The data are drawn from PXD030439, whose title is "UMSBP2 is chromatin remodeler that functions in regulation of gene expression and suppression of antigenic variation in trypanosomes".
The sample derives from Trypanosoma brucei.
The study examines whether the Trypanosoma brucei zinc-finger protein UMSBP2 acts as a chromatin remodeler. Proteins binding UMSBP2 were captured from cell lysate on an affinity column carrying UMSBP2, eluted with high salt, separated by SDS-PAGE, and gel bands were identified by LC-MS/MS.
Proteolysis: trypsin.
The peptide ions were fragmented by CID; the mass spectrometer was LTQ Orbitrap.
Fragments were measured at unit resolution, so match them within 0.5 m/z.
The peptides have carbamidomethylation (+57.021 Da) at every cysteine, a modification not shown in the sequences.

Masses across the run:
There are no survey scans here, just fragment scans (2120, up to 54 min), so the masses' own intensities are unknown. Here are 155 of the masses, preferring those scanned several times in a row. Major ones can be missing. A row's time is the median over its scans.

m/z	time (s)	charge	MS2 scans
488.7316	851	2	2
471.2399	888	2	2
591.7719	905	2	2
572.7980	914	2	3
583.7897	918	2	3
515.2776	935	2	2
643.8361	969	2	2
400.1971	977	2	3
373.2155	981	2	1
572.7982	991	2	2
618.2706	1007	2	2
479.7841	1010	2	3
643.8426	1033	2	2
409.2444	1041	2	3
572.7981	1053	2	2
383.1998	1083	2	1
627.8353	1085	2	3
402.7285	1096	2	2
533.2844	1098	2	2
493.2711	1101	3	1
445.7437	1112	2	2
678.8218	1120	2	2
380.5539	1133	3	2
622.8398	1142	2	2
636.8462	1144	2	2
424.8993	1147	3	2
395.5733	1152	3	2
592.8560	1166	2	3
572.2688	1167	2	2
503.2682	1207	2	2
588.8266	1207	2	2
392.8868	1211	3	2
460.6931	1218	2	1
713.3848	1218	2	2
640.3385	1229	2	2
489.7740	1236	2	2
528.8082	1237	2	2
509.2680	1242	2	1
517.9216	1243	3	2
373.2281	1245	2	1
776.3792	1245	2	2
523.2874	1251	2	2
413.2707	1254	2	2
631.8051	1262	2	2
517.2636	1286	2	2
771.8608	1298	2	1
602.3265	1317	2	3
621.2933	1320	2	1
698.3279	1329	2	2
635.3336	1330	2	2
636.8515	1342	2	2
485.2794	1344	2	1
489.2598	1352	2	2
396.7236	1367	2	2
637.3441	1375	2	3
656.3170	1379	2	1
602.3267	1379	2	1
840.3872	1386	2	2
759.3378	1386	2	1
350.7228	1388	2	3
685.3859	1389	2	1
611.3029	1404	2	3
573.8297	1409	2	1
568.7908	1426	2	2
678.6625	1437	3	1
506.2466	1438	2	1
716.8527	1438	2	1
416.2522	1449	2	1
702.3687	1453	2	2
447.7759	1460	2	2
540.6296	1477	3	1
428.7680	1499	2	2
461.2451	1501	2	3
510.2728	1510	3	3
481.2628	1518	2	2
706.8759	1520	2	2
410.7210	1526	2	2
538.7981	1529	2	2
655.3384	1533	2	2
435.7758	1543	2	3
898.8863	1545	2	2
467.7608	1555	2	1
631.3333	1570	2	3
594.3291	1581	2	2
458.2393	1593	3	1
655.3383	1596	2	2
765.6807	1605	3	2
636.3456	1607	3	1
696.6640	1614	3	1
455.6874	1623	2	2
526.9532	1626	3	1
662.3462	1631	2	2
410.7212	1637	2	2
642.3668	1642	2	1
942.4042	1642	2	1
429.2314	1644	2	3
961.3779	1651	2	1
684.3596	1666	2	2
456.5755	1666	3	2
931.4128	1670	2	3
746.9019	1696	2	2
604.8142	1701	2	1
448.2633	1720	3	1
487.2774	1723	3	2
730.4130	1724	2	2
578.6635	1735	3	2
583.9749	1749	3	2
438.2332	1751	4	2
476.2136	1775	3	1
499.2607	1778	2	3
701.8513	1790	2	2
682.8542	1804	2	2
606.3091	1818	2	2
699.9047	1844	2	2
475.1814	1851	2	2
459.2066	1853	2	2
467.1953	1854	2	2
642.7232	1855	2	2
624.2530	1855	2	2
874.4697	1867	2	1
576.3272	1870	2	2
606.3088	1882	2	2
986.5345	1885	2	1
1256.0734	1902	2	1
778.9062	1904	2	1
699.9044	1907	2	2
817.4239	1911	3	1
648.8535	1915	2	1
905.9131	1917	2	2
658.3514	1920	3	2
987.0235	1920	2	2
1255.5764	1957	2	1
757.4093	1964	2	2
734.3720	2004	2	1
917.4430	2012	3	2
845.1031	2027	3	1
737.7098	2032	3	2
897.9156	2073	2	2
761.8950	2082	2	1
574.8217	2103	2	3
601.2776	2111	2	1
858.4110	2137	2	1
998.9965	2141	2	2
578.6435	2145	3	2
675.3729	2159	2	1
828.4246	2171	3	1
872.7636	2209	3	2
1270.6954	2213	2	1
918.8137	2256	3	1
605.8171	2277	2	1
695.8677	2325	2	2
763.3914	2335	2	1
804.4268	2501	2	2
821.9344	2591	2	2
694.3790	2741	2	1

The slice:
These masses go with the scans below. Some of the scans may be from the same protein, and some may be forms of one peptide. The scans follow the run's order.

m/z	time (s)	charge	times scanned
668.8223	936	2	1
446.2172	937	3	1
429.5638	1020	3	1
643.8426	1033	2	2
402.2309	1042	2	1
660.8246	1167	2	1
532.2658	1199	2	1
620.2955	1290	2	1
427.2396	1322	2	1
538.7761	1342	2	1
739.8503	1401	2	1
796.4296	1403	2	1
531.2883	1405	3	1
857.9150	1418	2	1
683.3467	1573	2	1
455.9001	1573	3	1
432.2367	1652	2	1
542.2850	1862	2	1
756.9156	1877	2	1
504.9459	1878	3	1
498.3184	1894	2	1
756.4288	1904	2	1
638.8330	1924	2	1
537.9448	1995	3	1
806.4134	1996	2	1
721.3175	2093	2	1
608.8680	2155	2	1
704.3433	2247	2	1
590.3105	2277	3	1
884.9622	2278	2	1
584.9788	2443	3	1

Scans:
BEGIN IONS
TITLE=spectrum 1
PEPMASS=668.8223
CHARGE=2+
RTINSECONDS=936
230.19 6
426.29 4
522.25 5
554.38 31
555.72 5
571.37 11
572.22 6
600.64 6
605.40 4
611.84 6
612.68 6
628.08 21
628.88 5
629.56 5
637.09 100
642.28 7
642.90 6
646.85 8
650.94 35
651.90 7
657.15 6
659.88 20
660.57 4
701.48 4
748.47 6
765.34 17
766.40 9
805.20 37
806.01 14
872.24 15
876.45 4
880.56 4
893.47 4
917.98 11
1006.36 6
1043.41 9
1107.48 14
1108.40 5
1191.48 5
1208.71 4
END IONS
Call: TQTLQGHNYM[+15.9949]K, probability 0.99
Identified fragments:
571.37: y_4
765.34: y_6
893.47: y_7
1006.36: y_8
1107.48: y_9
554.38: y_9^2
230.19: b_2
880.56: b_8
1043.41: b_9
876.45: y_7-NH3
426.29: b_4-H2O
659.88: prec-H2O^2
1108.40: y_9 M+1

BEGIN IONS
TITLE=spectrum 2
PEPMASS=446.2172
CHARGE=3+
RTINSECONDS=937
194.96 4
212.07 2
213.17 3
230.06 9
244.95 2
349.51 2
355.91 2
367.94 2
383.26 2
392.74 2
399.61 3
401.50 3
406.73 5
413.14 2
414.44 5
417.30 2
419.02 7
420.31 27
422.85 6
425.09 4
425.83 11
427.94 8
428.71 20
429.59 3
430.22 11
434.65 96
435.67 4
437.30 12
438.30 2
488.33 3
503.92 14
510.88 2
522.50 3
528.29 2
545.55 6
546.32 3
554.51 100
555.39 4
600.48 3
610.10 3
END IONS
Call: TQTLQGHNYM[+15.9949]K, probability 0.90
Identified fragments:
503.92: y_8^2
554.51: y_9^2
230.06: b_2
212.07: b_2-H2O

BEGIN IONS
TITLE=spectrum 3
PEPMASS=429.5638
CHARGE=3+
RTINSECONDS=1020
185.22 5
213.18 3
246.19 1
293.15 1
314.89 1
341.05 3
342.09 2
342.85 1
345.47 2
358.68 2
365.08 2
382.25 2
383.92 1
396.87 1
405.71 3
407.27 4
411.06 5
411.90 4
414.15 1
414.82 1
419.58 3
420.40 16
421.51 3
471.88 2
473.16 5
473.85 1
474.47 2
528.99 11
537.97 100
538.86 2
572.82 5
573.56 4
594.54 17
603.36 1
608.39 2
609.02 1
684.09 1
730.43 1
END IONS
Call: VIERGEEEVAR, probability 0.99
Identified fragments:
345.47: y_3
474.47: y_4
537.97: y_9^2
594.54: y_10^2
213.18: b_2
407.27: b_7^2
471.88: b_8^2
528.99: y_9-H2O^2
185.22: a_2

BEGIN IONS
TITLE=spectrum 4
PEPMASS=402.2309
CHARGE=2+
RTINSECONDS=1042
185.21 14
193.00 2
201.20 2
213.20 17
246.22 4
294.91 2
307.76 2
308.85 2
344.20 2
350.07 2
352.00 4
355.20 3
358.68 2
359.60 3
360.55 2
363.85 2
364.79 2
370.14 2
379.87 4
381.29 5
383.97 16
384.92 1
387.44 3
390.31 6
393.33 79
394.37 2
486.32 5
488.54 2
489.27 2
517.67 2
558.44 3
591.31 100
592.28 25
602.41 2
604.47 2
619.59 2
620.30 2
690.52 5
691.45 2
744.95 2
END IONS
Call: IVTDEVK, probability 0.75 / another sequence or form, probability 0.25
Identified fragments:
246.22: y_2
591.31: y_5
690.52: y_6
213.20: b_2
558.44: b_5
185.21: a_2
393.33: prec-H2O^2
592.28: y_5 M+1
691.45: y_6 M+1

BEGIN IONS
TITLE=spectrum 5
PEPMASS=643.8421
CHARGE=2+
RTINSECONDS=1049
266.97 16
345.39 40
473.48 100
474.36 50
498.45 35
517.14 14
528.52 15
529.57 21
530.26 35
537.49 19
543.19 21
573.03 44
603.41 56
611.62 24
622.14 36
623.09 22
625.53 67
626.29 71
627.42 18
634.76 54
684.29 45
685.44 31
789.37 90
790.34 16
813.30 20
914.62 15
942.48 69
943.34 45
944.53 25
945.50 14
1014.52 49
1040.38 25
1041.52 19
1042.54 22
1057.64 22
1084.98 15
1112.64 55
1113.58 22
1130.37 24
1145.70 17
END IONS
Call: VIERGEEEVAR, probability 0.99
Identified fragments:
345.39: y_3
603.41: y_5
789.37: y_7
473.48: y_8^2
498.45: b_4
684.29: b_6
813.30: b_7
942.48: b_8
1112.64: b_10
1057.64: y_9-NH3
537.49: b_5-H2O
914.62: a_8
634.76: prec-H2O^2
790.34: y_7 M+1
943.34: b_8 M+1
1113.58: b_10 M+1

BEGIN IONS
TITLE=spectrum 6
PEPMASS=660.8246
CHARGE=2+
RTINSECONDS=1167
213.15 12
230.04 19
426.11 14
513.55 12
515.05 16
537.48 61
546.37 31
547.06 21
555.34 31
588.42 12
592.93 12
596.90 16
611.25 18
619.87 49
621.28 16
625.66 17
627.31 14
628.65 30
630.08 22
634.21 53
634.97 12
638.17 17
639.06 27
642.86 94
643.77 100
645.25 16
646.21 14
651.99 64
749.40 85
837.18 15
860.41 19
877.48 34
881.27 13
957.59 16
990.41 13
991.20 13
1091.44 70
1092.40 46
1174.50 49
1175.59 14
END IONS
Against scan 1, this peptide measures about 16.00 Da lighter. The peaks in common include scan 1's b_2. Moved by the same mass: scan 1's y_4 to 555.34, y_6 to 749.40, y_7 to 877.48, y_8 to 990.41, y_9 to 1091.44.
Call: TQTLQGHNYMK, probability 0.99
Identified fragments:
555.34: y_4
749.40: y_6
877.48: y_7
990.41: y_8
1091.44: y_9
546.37: y_9^2
230.04: b_2
1174.50: b_10
860.41: y_7-NH3
213.15: b_2-NH3
426.11: b_4-H2O
611.25: b_6-H2O
651.99: prec-H2O^2
1092.40: y_9 M+1
1175.59: b_10 M+1

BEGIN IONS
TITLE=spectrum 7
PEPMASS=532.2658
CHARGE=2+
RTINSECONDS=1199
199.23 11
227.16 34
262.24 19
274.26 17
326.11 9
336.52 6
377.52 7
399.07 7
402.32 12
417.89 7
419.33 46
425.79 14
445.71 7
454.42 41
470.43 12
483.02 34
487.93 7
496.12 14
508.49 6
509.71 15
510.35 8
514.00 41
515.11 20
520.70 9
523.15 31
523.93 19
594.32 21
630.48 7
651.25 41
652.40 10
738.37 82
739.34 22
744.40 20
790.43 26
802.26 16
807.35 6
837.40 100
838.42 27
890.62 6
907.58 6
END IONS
Call: LLVSGGCDSR, probability 0.99
Identified fragments:
262.24: y_2
594.32: y_5
651.25: y_6
738.37: y_7
837.40: y_8
419.33: y_8^2
227.16: b_2
470.43: b_5
510.35: b_6-NH3
199.23: a_2
326.11: y_6^2 or b_3
523.15: prec-H2O^2
652.40: y_6 M+1
739.34: y_7 M+1
838.42: y_8 M+1

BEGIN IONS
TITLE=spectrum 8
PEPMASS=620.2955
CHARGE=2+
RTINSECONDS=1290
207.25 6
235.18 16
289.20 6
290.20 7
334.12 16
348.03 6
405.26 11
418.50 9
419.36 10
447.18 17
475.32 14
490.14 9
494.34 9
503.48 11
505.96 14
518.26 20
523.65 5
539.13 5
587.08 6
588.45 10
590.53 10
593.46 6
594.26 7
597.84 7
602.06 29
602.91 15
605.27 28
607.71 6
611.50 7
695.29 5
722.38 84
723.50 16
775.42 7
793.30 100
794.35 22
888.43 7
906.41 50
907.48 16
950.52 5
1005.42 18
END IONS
Call: YAVIASCGQDR, probability 0.99
Identified fragments:
290.20: y_2
475.32: y_4
722.38: y_6
793.30: y_7
906.41: y_8
1005.42: y_9
503.48: y_9^2
235.18: b_2
334.12: b_3
447.18: b_4
518.26: b_5
605.27: b_6
950.52: b_9
775.42: y_7-H2O
888.43: y_8-H2O
494.34: y_9-H2O^2
611.50: prec-H2O^2
723.50: y_6 M+1
794.35: y_7 M+1
907.48: y_8 M+1

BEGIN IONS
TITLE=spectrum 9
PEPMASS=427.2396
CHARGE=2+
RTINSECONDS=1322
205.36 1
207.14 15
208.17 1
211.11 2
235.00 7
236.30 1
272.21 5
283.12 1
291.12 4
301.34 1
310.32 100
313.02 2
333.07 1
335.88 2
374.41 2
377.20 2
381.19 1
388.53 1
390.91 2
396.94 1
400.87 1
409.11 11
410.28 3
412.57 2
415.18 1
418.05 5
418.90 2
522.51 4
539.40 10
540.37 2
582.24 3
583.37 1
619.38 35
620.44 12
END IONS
Call: SFPLHPR, probability 0.75 / another sequence or form, probability 0.25
Identified fragments:
272.21: y_2
409.11: y_3
619.38: y_5
310.32: y_5^2
235.00: b_2
582.24: b_5
207.14: a_2
410.28: y_3 M+1
583.37: b_5 M+1
620.44: y_5 M+1

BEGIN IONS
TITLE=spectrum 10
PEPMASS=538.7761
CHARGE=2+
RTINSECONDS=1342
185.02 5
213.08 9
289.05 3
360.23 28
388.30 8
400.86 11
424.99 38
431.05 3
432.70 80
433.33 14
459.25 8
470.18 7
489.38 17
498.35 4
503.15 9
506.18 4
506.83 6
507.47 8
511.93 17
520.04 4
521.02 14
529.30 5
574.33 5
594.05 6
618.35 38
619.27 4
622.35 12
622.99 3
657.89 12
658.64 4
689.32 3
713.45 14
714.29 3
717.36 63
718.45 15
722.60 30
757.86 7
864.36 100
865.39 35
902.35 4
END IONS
Call: VIM[+15.9949]VDDNVR, probability 0.99
Identified fragments:
388.30: y_3
503.15: y_4
618.35: y_5
717.36: y_6
864.36: y_7
432.70: y_7^2
489.38: y_8^2
213.08: b_2
360.23: b_3
459.25: b_4
574.33: b_5
689.32: b_6
902.35: b_8
185.02: a_2
619.27: y_5 M+1
718.45: y_6 M+1
865.39: y_7 M+1

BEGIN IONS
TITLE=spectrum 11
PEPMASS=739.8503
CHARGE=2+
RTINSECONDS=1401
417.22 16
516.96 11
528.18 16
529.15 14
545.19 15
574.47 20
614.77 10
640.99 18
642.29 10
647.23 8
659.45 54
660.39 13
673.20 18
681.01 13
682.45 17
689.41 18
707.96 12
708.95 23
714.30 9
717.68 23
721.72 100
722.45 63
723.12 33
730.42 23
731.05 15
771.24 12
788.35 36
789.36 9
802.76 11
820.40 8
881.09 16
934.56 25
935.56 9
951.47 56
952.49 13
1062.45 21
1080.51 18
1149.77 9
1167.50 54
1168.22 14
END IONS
Call: TPLSEYENQNQR, probability 0.99
Identified fragments:
417.22: y_3
545.19: y_4
659.45: y_5
788.35: y_6
951.47: y_7
1080.51: y_8
1167.50: y_9
640.99: y_10^2
689.41: y_11^2
528.18: b_5
820.40: b_7
934.56: b_8
1062.45: b_9
642.29: y_5-NH3
731.05: prec-H2O^2
660.39: y_5 M+1
789.36: y_6 M+1
935.56: b_8 M+1
952.49: y_7 M+1

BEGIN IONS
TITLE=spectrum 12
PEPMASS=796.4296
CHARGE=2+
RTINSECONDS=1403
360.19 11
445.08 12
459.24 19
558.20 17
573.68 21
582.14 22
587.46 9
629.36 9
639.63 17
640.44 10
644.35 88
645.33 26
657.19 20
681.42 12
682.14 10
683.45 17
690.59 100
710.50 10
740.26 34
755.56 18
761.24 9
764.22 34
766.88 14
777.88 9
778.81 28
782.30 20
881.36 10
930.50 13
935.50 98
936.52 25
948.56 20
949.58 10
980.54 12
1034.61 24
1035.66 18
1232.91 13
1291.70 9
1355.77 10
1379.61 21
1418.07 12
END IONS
Call: IVTDEVKYGQVGQR, probability 0.99
Identified fragments:
360.19: y_3
459.24: y_4
587.46: y_5
644.35: y_6
935.50: y_8
1034.61: y_9
1379.61: y_12
690.59: y_12^2
740.26: y_13^2
558.20: b_5
657.19: b_6
948.56: b_8
930.50: b_8-H2O
629.36: a_6
645.33: y_6 M+1
936.52: y_8 M+1
949.58: b_8 M+1
1035.66: y_9 M+1

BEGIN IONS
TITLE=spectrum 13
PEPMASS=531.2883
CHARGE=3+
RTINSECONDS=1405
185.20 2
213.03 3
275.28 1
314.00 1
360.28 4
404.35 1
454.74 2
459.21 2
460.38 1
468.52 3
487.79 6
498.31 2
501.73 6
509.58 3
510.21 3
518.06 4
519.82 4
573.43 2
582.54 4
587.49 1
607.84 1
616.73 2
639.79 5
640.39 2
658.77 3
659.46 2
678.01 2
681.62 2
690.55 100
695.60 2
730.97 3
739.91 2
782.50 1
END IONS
Same neutral mass as scan 12, in a different charge state and at about the same time. Shared peaks include that scan's y_3, y_4 and y_12^2.
Call: IVTDEVKYGQVGQR, probability 0.99
Identified fragments:
360.28: y_3
459.21: y_4
468.52: y_8^2
518.06: y_9^2
582.54: y_10^2
639.79: y_11^2
690.55: y_12^2
213.03: b_2
573.43: y_10-H2O^2
730.97: y_13-H2O^2
185.20: a_2

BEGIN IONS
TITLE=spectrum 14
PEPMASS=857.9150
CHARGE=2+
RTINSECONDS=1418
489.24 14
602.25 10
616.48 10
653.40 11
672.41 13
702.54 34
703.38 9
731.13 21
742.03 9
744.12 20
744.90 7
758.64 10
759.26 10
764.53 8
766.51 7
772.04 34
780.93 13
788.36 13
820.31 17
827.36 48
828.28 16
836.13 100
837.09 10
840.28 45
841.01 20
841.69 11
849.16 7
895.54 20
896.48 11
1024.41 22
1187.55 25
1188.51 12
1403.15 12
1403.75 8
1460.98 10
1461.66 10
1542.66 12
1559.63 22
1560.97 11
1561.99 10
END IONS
Against scan 11, the neutral mass is about 236.13 Da heavier. Recurring here: scan 11's b_7. Moved by the same mass: that scan's y_3 to 653.40 (y_5 here), y_5 to 895.54 (y_7 here), y_6 to 1024.41 (y_8 here), y_7 to 1187.55 (y_9 here), y_9 to 1403.75 (y_11 here).
Call: TPLSEYENQNQRVH, probability 0.99
Identified fragments:
653.40: y_5
895.54: y_7
1024.41: y_8
1187.55: y_9
1403.75: y_11
702.54: y_11^2
759.26: y_12^2
820.31: b_7
1559.63: b_13
764.53: y_6-NH3
1542.66: b_13-NH3
896.48: y_7 M+1
1188.51: y_9 M+1

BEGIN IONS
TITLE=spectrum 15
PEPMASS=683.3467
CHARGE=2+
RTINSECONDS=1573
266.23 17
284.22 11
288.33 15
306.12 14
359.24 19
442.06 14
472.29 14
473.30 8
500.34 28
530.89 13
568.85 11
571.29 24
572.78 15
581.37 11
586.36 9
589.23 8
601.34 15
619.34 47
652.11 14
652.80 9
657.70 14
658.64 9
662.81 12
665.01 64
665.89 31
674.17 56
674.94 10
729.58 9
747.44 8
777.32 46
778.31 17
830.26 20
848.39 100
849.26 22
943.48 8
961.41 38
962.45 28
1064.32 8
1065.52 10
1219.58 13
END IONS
Call: FGTVLASAGYDHK, probability 0.99
Identified fragments:
284.22: y_2
619.34: y_5
777.32: y_7
848.39: y_8
961.41: y_9
530.89: y_10^2
581.37: y_11^2
306.12: b_3
589.23: b_6
747.44: b_8
1219.58: b_12
266.23: y_2-H2O
943.48: y_9-H2O
500.34: b_5-H2O
571.29: b_6-H2O
1064.32: b_11-H2O
674.17: prec-H2O^2
778.31: y_7 M+1
849.26: y_8 M+1
962.45: y_9 M+1

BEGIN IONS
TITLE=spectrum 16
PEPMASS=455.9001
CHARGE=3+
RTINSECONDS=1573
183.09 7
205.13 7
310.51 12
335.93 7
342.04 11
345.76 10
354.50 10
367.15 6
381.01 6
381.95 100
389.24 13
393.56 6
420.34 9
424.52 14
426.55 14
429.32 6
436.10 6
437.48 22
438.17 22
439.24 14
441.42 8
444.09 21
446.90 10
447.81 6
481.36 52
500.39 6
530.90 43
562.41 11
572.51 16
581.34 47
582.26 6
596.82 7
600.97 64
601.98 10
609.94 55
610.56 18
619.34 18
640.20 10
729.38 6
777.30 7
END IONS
The same neutral mass as scan 15, at another charge and at about the same time. The peaks in common include that scan's y_5, y_7, y_10^2 and y_11^2.
Call: FGTVLASAGYDHK, probability 0.99
Identified fragments:
562.41: y_4
619.34: y_5
345.76: y_6^2
777.30: y_7
389.24: y_7^2
424.52: y_8^2
481.36: y_9^2
530.90: y_10^2
354.50: y_10^3
581.34: y_11^2
609.94: y_12^2
205.13: b_2
610.56: b_12^2
572.51: y_11-H2O^2
500.39: b_5-H2O
729.38: b_8-H2O

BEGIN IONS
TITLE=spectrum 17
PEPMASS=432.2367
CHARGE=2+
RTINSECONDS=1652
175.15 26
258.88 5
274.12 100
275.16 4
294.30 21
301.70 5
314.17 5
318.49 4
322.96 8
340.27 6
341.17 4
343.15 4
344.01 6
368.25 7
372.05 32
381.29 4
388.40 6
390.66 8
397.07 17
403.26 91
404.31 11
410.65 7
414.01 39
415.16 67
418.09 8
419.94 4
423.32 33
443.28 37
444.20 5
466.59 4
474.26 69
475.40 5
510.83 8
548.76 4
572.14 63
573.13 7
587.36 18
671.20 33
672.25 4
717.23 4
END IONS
Call: EFLAEVR, probability 0.98
Identified fragments:
175.15: y_1
274.12: y_2
403.26: y_3
474.26: y_4
587.36: y_5
294.30: y_5^2
443.28: b_4-H2O
423.32: prec-H2O^2
404.31: y_3 M+1
444.20: b_4-H2O M+1
475.40: y_4 M+1

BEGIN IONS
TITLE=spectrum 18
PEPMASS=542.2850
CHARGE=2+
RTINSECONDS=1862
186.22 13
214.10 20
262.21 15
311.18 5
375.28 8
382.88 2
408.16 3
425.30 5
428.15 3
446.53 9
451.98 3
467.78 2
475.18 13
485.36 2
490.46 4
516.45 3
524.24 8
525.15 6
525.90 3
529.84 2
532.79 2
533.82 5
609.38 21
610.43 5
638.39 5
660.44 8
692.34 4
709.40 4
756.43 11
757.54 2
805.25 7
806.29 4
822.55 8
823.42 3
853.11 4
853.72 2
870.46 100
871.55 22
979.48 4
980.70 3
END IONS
Call: NVNFYALSR, probability 0.99
Identified fragments:
262.21: y_2
375.28: y_3
609.38: y_5
756.43: y_6
870.46: y_7
485.36: y_8^2
214.10: b_2
475.18: b_4
638.39: b_5
709.40: b_6
822.55: b_7
311.18: b_3-NH3
692.34: b_6-NH3
186.22: a_2
757.54: y_6 M+1
823.42: b_7 M+1
871.55: y_7 M+1

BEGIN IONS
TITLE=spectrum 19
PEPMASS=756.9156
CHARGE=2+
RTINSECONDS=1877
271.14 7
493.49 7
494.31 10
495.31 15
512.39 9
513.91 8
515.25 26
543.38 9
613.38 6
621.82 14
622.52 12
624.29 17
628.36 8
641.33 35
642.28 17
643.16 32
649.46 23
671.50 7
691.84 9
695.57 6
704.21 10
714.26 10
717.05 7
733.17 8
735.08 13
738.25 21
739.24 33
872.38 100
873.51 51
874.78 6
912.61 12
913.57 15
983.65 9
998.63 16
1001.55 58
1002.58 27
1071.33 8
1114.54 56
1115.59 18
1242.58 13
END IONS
Call: NGVKIEPFLPNER, probability 0.99
Identified fragments:
515.25: y_4
628.36: y_5
872.38: y_7
1001.55: y_8
1114.54: y_9
1242.58: y_10
621.82: y_10^2
671.50: y_11^2
271.14: b_3
512.39: b_5
641.33: b_6
738.25: b_7
998.63: b_9
494.31: b_5-H2O
495.31: b_5-NH3
624.29: b_6-NH3
642.28: b_6 M+1
873.51: y_7 M+1
1002.58: y_8 M+1
1115.59: y_9 M+1

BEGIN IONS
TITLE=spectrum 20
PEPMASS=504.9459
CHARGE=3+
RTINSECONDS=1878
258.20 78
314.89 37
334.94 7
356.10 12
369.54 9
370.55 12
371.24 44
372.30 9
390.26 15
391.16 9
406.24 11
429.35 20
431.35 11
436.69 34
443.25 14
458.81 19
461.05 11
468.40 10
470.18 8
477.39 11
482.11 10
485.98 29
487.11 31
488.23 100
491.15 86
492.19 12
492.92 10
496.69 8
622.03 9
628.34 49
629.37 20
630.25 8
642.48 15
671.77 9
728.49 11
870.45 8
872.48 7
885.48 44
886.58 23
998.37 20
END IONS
Same neutral mass as scan 19, in a different charge state and at about the same time. Shared peaks include scan 19's b_9, y_5, y_7, y_10^2 and y_11^2.
Call: NGVKIEPFLPNER, probability 0.99
Identified fragments:
258.20: y_4^2
628.34: y_5
314.89: y_5^2
872.48: y_7
436.69: y_7^2
622.03: y_10^2
671.77: y_11^2
369.54: b_7^2
885.48: b_8
443.25: b_8^2
998.37: b_9
629.37: y_5 M+1
886.58: b_8 M+1

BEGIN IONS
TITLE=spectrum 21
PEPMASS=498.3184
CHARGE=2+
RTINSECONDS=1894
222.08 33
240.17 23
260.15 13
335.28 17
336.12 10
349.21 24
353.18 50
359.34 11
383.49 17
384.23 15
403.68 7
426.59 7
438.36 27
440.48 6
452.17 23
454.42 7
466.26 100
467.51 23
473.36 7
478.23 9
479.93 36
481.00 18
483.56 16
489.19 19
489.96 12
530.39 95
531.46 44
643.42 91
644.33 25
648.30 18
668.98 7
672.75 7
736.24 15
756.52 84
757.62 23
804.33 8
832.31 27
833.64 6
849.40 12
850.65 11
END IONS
Call: [-17.0265]-QKILGNVLK, probability 0.99
Identified fragments:
260.15: y_2
359.34: y_3
473.36: y_4
530.39: y_5
643.42: y_6
756.52: y_7
240.17: b_2
353.18: b_3
466.26: b_4
849.40: b_8
222.08: b_2-H2O
335.28: b_3-H2O
489.19: prec-H2O^2
531.46: y_5 M+1
644.33: y_6 M+1
757.62: y_7 M+1

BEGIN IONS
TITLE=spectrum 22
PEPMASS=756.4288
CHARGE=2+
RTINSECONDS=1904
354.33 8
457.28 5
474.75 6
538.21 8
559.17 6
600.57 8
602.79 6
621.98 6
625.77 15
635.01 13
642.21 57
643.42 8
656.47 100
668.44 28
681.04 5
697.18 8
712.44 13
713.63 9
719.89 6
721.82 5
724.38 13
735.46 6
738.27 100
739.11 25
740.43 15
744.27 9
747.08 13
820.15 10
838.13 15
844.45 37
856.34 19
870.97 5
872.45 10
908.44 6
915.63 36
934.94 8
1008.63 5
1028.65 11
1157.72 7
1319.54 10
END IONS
Call: LLQELASTPGEVVR, probability 0.99
Identified fragments:
559.17: y_5
656.47: y_6
844.45: y_8
915.63: y_9
1028.65: y_10
1157.72: y_11
668.44: b_6
856.34: b_8
740.43: y_7-NH3

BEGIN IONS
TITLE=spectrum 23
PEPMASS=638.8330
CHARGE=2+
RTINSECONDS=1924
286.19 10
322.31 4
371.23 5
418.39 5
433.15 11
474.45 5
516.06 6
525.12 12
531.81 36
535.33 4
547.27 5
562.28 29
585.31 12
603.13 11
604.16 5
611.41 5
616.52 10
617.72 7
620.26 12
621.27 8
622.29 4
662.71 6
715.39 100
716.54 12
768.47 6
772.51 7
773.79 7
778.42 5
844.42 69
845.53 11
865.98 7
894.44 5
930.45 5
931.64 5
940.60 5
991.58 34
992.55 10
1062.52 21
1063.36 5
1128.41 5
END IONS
Call: DVAFEPLSAATR, probability 0.99
Identified fragments:
418.39: y_4
715.39: y_7
844.42: y_8
991.58: y_9
1062.52: y_10
531.81: y_10^2
286.19: b_3
433.15: b_4
562.28: b_5
772.51: b_7
930.45: b_9
716.54: y_7 M+1
845.53: y_8 M+1
992.55: y_9 M+1
1063.36: y_10 M+1

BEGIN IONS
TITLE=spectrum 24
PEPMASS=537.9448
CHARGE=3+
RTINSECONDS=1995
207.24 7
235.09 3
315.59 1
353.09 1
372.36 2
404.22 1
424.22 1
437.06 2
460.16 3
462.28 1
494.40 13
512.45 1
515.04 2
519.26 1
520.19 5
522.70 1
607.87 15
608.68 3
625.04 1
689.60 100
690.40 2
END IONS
Call: SFYNIDELRVEAR, probability 0.99
Identified fragments:
494.40: y_8^2
607.87: y_10^2
689.60: y_11^2
460.16: y_11^3
235.09: b_2
207.24: a_2

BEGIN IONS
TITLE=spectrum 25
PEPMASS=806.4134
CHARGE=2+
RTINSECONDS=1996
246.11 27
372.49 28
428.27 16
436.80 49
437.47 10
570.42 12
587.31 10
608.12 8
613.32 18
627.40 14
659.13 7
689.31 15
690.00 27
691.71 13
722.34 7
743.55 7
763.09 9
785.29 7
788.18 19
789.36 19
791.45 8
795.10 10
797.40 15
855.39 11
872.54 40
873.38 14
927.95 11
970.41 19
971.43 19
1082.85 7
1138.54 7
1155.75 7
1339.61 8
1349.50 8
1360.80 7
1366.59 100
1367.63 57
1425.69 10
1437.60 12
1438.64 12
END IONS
Call: SFYNIDELRVEAR, probability 0.99
Identified fragments:
246.11: y_2
743.55: y_6
372.49: y_6^2
872.54: y_7
436.80: y_7^2
689.31: y_11^2
763.09: y_12^2
1138.54: b_9
1366.59: b_11
1437.60: b_12
613.32: y_5-NH3
855.39: y_7-NH3
970.41: y_8-NH3
1360.80: y_11-NH3
722.34: b_6-H2O
1349.50: b_11-NH3
797.40: prec-H2O^2
873.38: y_7 M+1
1367.63: b_11 M+1
1438.64: b_12 M+1

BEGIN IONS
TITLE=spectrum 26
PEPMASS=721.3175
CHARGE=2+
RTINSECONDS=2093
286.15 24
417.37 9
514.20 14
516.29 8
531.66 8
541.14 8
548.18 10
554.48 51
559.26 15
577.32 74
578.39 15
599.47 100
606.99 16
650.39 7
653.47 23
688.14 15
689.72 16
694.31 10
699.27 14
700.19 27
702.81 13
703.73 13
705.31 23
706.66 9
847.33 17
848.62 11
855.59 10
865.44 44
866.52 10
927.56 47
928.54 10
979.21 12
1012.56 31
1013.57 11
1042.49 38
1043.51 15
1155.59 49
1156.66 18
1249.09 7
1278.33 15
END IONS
Call: EGNEFCQPWFK, probability 0.90
Identified fragments:
705.31: y_5
865.44: y_6
1012.56: y_7
847.33: b_7-H2O
559.26: b_5-H2O or y_4-H2O
577.32: y_4 or b_5
866.52: y_6 M+1
1013.57: y_7 M+1

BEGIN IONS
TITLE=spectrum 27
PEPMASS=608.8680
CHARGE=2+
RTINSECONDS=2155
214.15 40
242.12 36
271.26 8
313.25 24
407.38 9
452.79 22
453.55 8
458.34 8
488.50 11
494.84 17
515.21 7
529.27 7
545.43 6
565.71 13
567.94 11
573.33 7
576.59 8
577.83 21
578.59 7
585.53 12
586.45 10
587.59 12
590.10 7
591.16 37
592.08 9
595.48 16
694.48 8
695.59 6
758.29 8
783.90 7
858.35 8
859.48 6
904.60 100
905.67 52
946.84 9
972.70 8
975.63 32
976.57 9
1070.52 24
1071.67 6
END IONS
Call: not identified

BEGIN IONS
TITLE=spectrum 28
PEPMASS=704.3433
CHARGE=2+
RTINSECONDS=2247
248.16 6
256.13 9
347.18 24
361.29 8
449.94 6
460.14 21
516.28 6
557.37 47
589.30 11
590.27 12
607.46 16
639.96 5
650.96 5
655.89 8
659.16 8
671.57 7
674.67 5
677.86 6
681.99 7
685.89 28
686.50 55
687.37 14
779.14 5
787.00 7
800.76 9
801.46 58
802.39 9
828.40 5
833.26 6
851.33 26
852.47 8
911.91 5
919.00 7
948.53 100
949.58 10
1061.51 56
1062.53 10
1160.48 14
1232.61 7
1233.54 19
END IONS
Call: SCVLFDEPVWR, probability 0.99
Identified fragments:
361.29: y_2
557.37: y_4
686.50: y_5
801.46: y_6
948.53: y_7
1061.51: y_8
1160.48: y_9
248.16: b_2
347.18: b_3
607.46: b_5
851.33: b_7
1233.54: b_10
589.30: b_5-H2O
833.26: b_7-H2O
460.14: b_4 or y_3
687.37: y_5 M+1
802.39: y_6 M+1
852.47: b_7 M+1
949.58: y_7 M+1
1062.53: y_8 M+1

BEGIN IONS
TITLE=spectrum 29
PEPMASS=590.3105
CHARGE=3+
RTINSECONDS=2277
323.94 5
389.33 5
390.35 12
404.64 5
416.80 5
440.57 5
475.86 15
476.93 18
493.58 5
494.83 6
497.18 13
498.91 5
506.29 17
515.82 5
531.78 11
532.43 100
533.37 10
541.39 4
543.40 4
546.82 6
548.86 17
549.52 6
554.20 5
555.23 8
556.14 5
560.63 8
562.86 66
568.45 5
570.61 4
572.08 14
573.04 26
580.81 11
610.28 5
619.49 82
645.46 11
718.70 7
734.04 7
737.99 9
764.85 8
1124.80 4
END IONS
Call: LQADHALM[+15.9949]DLIPM[+15.9949]LR, probability 0.90
Identified fragments:
532.43: y_4
645.46: y_5
506.29: b_9^2
562.86: b_10^2
619.49: b_11^2
497.18: b_9-H2O^2
610.28: b_11-H2O^2
533.37: y_4 M+1

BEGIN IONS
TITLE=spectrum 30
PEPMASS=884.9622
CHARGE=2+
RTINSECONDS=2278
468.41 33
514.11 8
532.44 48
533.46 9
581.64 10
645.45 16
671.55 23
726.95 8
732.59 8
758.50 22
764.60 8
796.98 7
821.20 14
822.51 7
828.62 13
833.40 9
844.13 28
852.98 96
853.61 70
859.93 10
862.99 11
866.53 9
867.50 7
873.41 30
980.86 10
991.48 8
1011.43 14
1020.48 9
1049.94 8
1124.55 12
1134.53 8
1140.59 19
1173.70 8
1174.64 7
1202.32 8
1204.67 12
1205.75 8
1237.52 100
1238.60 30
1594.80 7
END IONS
Call: LQADHALM[+15.9949]DLIPM[+15.9949]LR, probability 0.99
Identified fragments:
532.44: y_4
645.45: y_5
758.50: y_6
873.41: y_7
1020.48: y_8
1204.67: y_10
671.55: y_11^2
764.60: y_13^2
828.62: y_14^2
1011.43: b_9
1124.55: b_10
1237.52: b_11
1594.80: b_14
533.46: y_4 M+1
1205.75: y_10 M+1
1238.60: b_11 M+1

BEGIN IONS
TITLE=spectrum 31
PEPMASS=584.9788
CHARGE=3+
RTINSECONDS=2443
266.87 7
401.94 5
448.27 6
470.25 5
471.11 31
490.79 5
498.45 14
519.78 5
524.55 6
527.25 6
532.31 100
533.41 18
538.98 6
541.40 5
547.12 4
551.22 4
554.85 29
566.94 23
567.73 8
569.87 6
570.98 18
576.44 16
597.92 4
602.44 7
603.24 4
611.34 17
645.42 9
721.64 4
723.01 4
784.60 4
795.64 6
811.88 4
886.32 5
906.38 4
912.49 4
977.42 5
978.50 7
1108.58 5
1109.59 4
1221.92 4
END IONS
Relative to scan 29, the neutral mass is about 16.00 Da lighter. Recurring here: that scan's y_4 and y_5. Shifted by that mass, divided by the ion's charge: that scan's b_9^2 to 498.45, b_10^2 to 554.85, b_11^2 to 611.34.
Call: LQADHALMDLIPM[+15.9949]LR, probability 0.60 / another sequence or form, probability 0.40
Identified fragments:
532.31: y_4
266.87: y_4^2
645.42: y_5
498.45: b_9^2
1108.58: b_10
554.85: b_10^2
611.34: b_11^2
977.42: b_9-H2O
978.50: b_9-NH3
602.44: b_11-H2O^2
533.41: y_4 M+1
1109.59: b_10 M+1

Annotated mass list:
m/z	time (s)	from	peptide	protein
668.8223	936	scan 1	TQTLQGHNYM[+15.9949]K	Mitochondrial import inner membrane translocase subunit TIM50 (Q38EV9)
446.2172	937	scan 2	TQTLQGHNYM[+15.9949]K	Mitochondrial import inner membrane translocase subunit TIM50 (Q38EV9)
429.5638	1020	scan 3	VIERGEEEVAR	a variant or close relative of Mitochondrial import inner membrane translocase subunit TIM50 (Q38EV9)
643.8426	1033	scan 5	VIERGEEEVAR	a variant or close relative of Mitochondrial import inner membrane translocase subunit TIM50 (Q38EV9)
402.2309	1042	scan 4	IVTDEVK (uncertain)	Mitochondrial import inner membrane translocase subunit TIM50 (Q38EV9), if the peptide is right
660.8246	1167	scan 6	TQTLQGHNYMK	Mitochondrial import inner membrane translocase subunit TIM50 (Q38EV9)
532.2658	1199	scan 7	LLVSGGCDSR	Protein transport protein Sec13, putative (Q388I4)
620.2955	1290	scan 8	YAVIASCGQDR	Protein transport protein Sec13, putative (Q388I4)
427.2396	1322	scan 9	SFPLHPR (uncertain)	Mitochondrial import inner membrane translocase subunit TIM50 (Q38EV9), if the peptide is right
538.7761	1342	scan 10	VIM[+15.9949]VDDNVR	Mitochondrial import inner membrane translocase subunit TIM50 (Q38EV9)
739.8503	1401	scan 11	TPLSEYENQNQR	Protein transport protein Sec13, putative (Q388I4)
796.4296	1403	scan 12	IVTDEVKYGQVGQR	Mitochondrial import inner membrane translocase subunit TIM50 (Q38EV9)
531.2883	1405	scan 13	IVTDEVKYGQVGQR	Mitochondrial import inner membrane translocase subunit TIM50 (Q38EV9)
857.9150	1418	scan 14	TPLSEYENQNQRVH	Protein transport protein Sec13, putative (Q388I4)
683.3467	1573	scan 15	FGTVLASAGYDHK	Protein transport protein Sec13, putative (Q388I4)
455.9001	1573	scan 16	FGTVLASAGYDHK	Protein transport protein Sec13, putative (Q388I4)
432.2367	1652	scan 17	EFLAEVR	Mitochondrial import inner membrane translocase subunit TIM50 (Q38EV9)
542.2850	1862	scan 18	NVNFYALSR	Mitochondrial import inner membrane translocase subunit TIM50 (Q38EV9)
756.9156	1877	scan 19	NGVKIEPFLPNER	Mitochondrial import inner membrane translocase subunit TIM50 (Q38EV9)
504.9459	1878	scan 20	NGVKIEPFLPNER	Mitochondrial import inner membrane translocase subunit TIM50 (Q38EV9)
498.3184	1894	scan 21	[-17.0265]-QKILGNVLK	Mitochondrial import inner membrane translocase subunit TIM50 (Q38EV9)
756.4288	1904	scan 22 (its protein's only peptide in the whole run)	LLQELASTPGEVVR	Tb08.26E13.220 (rests on one peptide)
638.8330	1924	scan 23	DVAFEPLSAATR	Protein transport protein Sec13, putative (Q388I4)
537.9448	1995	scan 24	SFYNIDELRVEAR	Mitochondrial import inner membrane translocase subunit TIM50 (Q38EV9)
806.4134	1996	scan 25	SFYNIDELRVEAR	Mitochondrial import inner membrane translocase subunit TIM50 (Q38EV9)
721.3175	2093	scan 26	EGNEFCQPWFK	Protein transport protein Sec13, putative (Q388I4)
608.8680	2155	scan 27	unlabelled	-
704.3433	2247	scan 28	SCVLFDEPVWR	Protein transport protein Sec13, putative (Q388I4)
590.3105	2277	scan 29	LQADHALM[+15.9949]DLIPM[+15.9949]LR	Mitochondrial import inner membrane translocase subunit TIM50 (Q38EV9)
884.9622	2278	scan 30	LQADHALM[+15.9949]DLIPM[+15.9949]LR	Mitochondrial import inner membrane translocase subunit TIM50 (Q38EV9)
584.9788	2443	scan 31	LQADHALMDLIPM[+15.9949]LR (uncertain)	Mitochondrial import inner membrane translocase subunit TIM50 (Q38EV9), if the peptide is right

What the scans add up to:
- Scans 1, 2, 3, 5, 6, 10, 12, 13, 17, 18, 19, 20, 21, 24, 25, 29 and 30: 10 peptides of Mitochondrial import inner membrane translocase subunit TIM50 (Tb09.160.4480, Q38EV9) or of its close relatives. Scans 4, 9 and 31 may belong here too.
- Scans 7, 8, 11, 14, 15, 16, 23, 26 and 28: 8 peptides of Protein transport protein Sec13, putative (Tb10.61.2630, Q388I4). These scans cover residues 106-118, 212-221, 253-275, 316-326 and 350-374 of its 374 residues.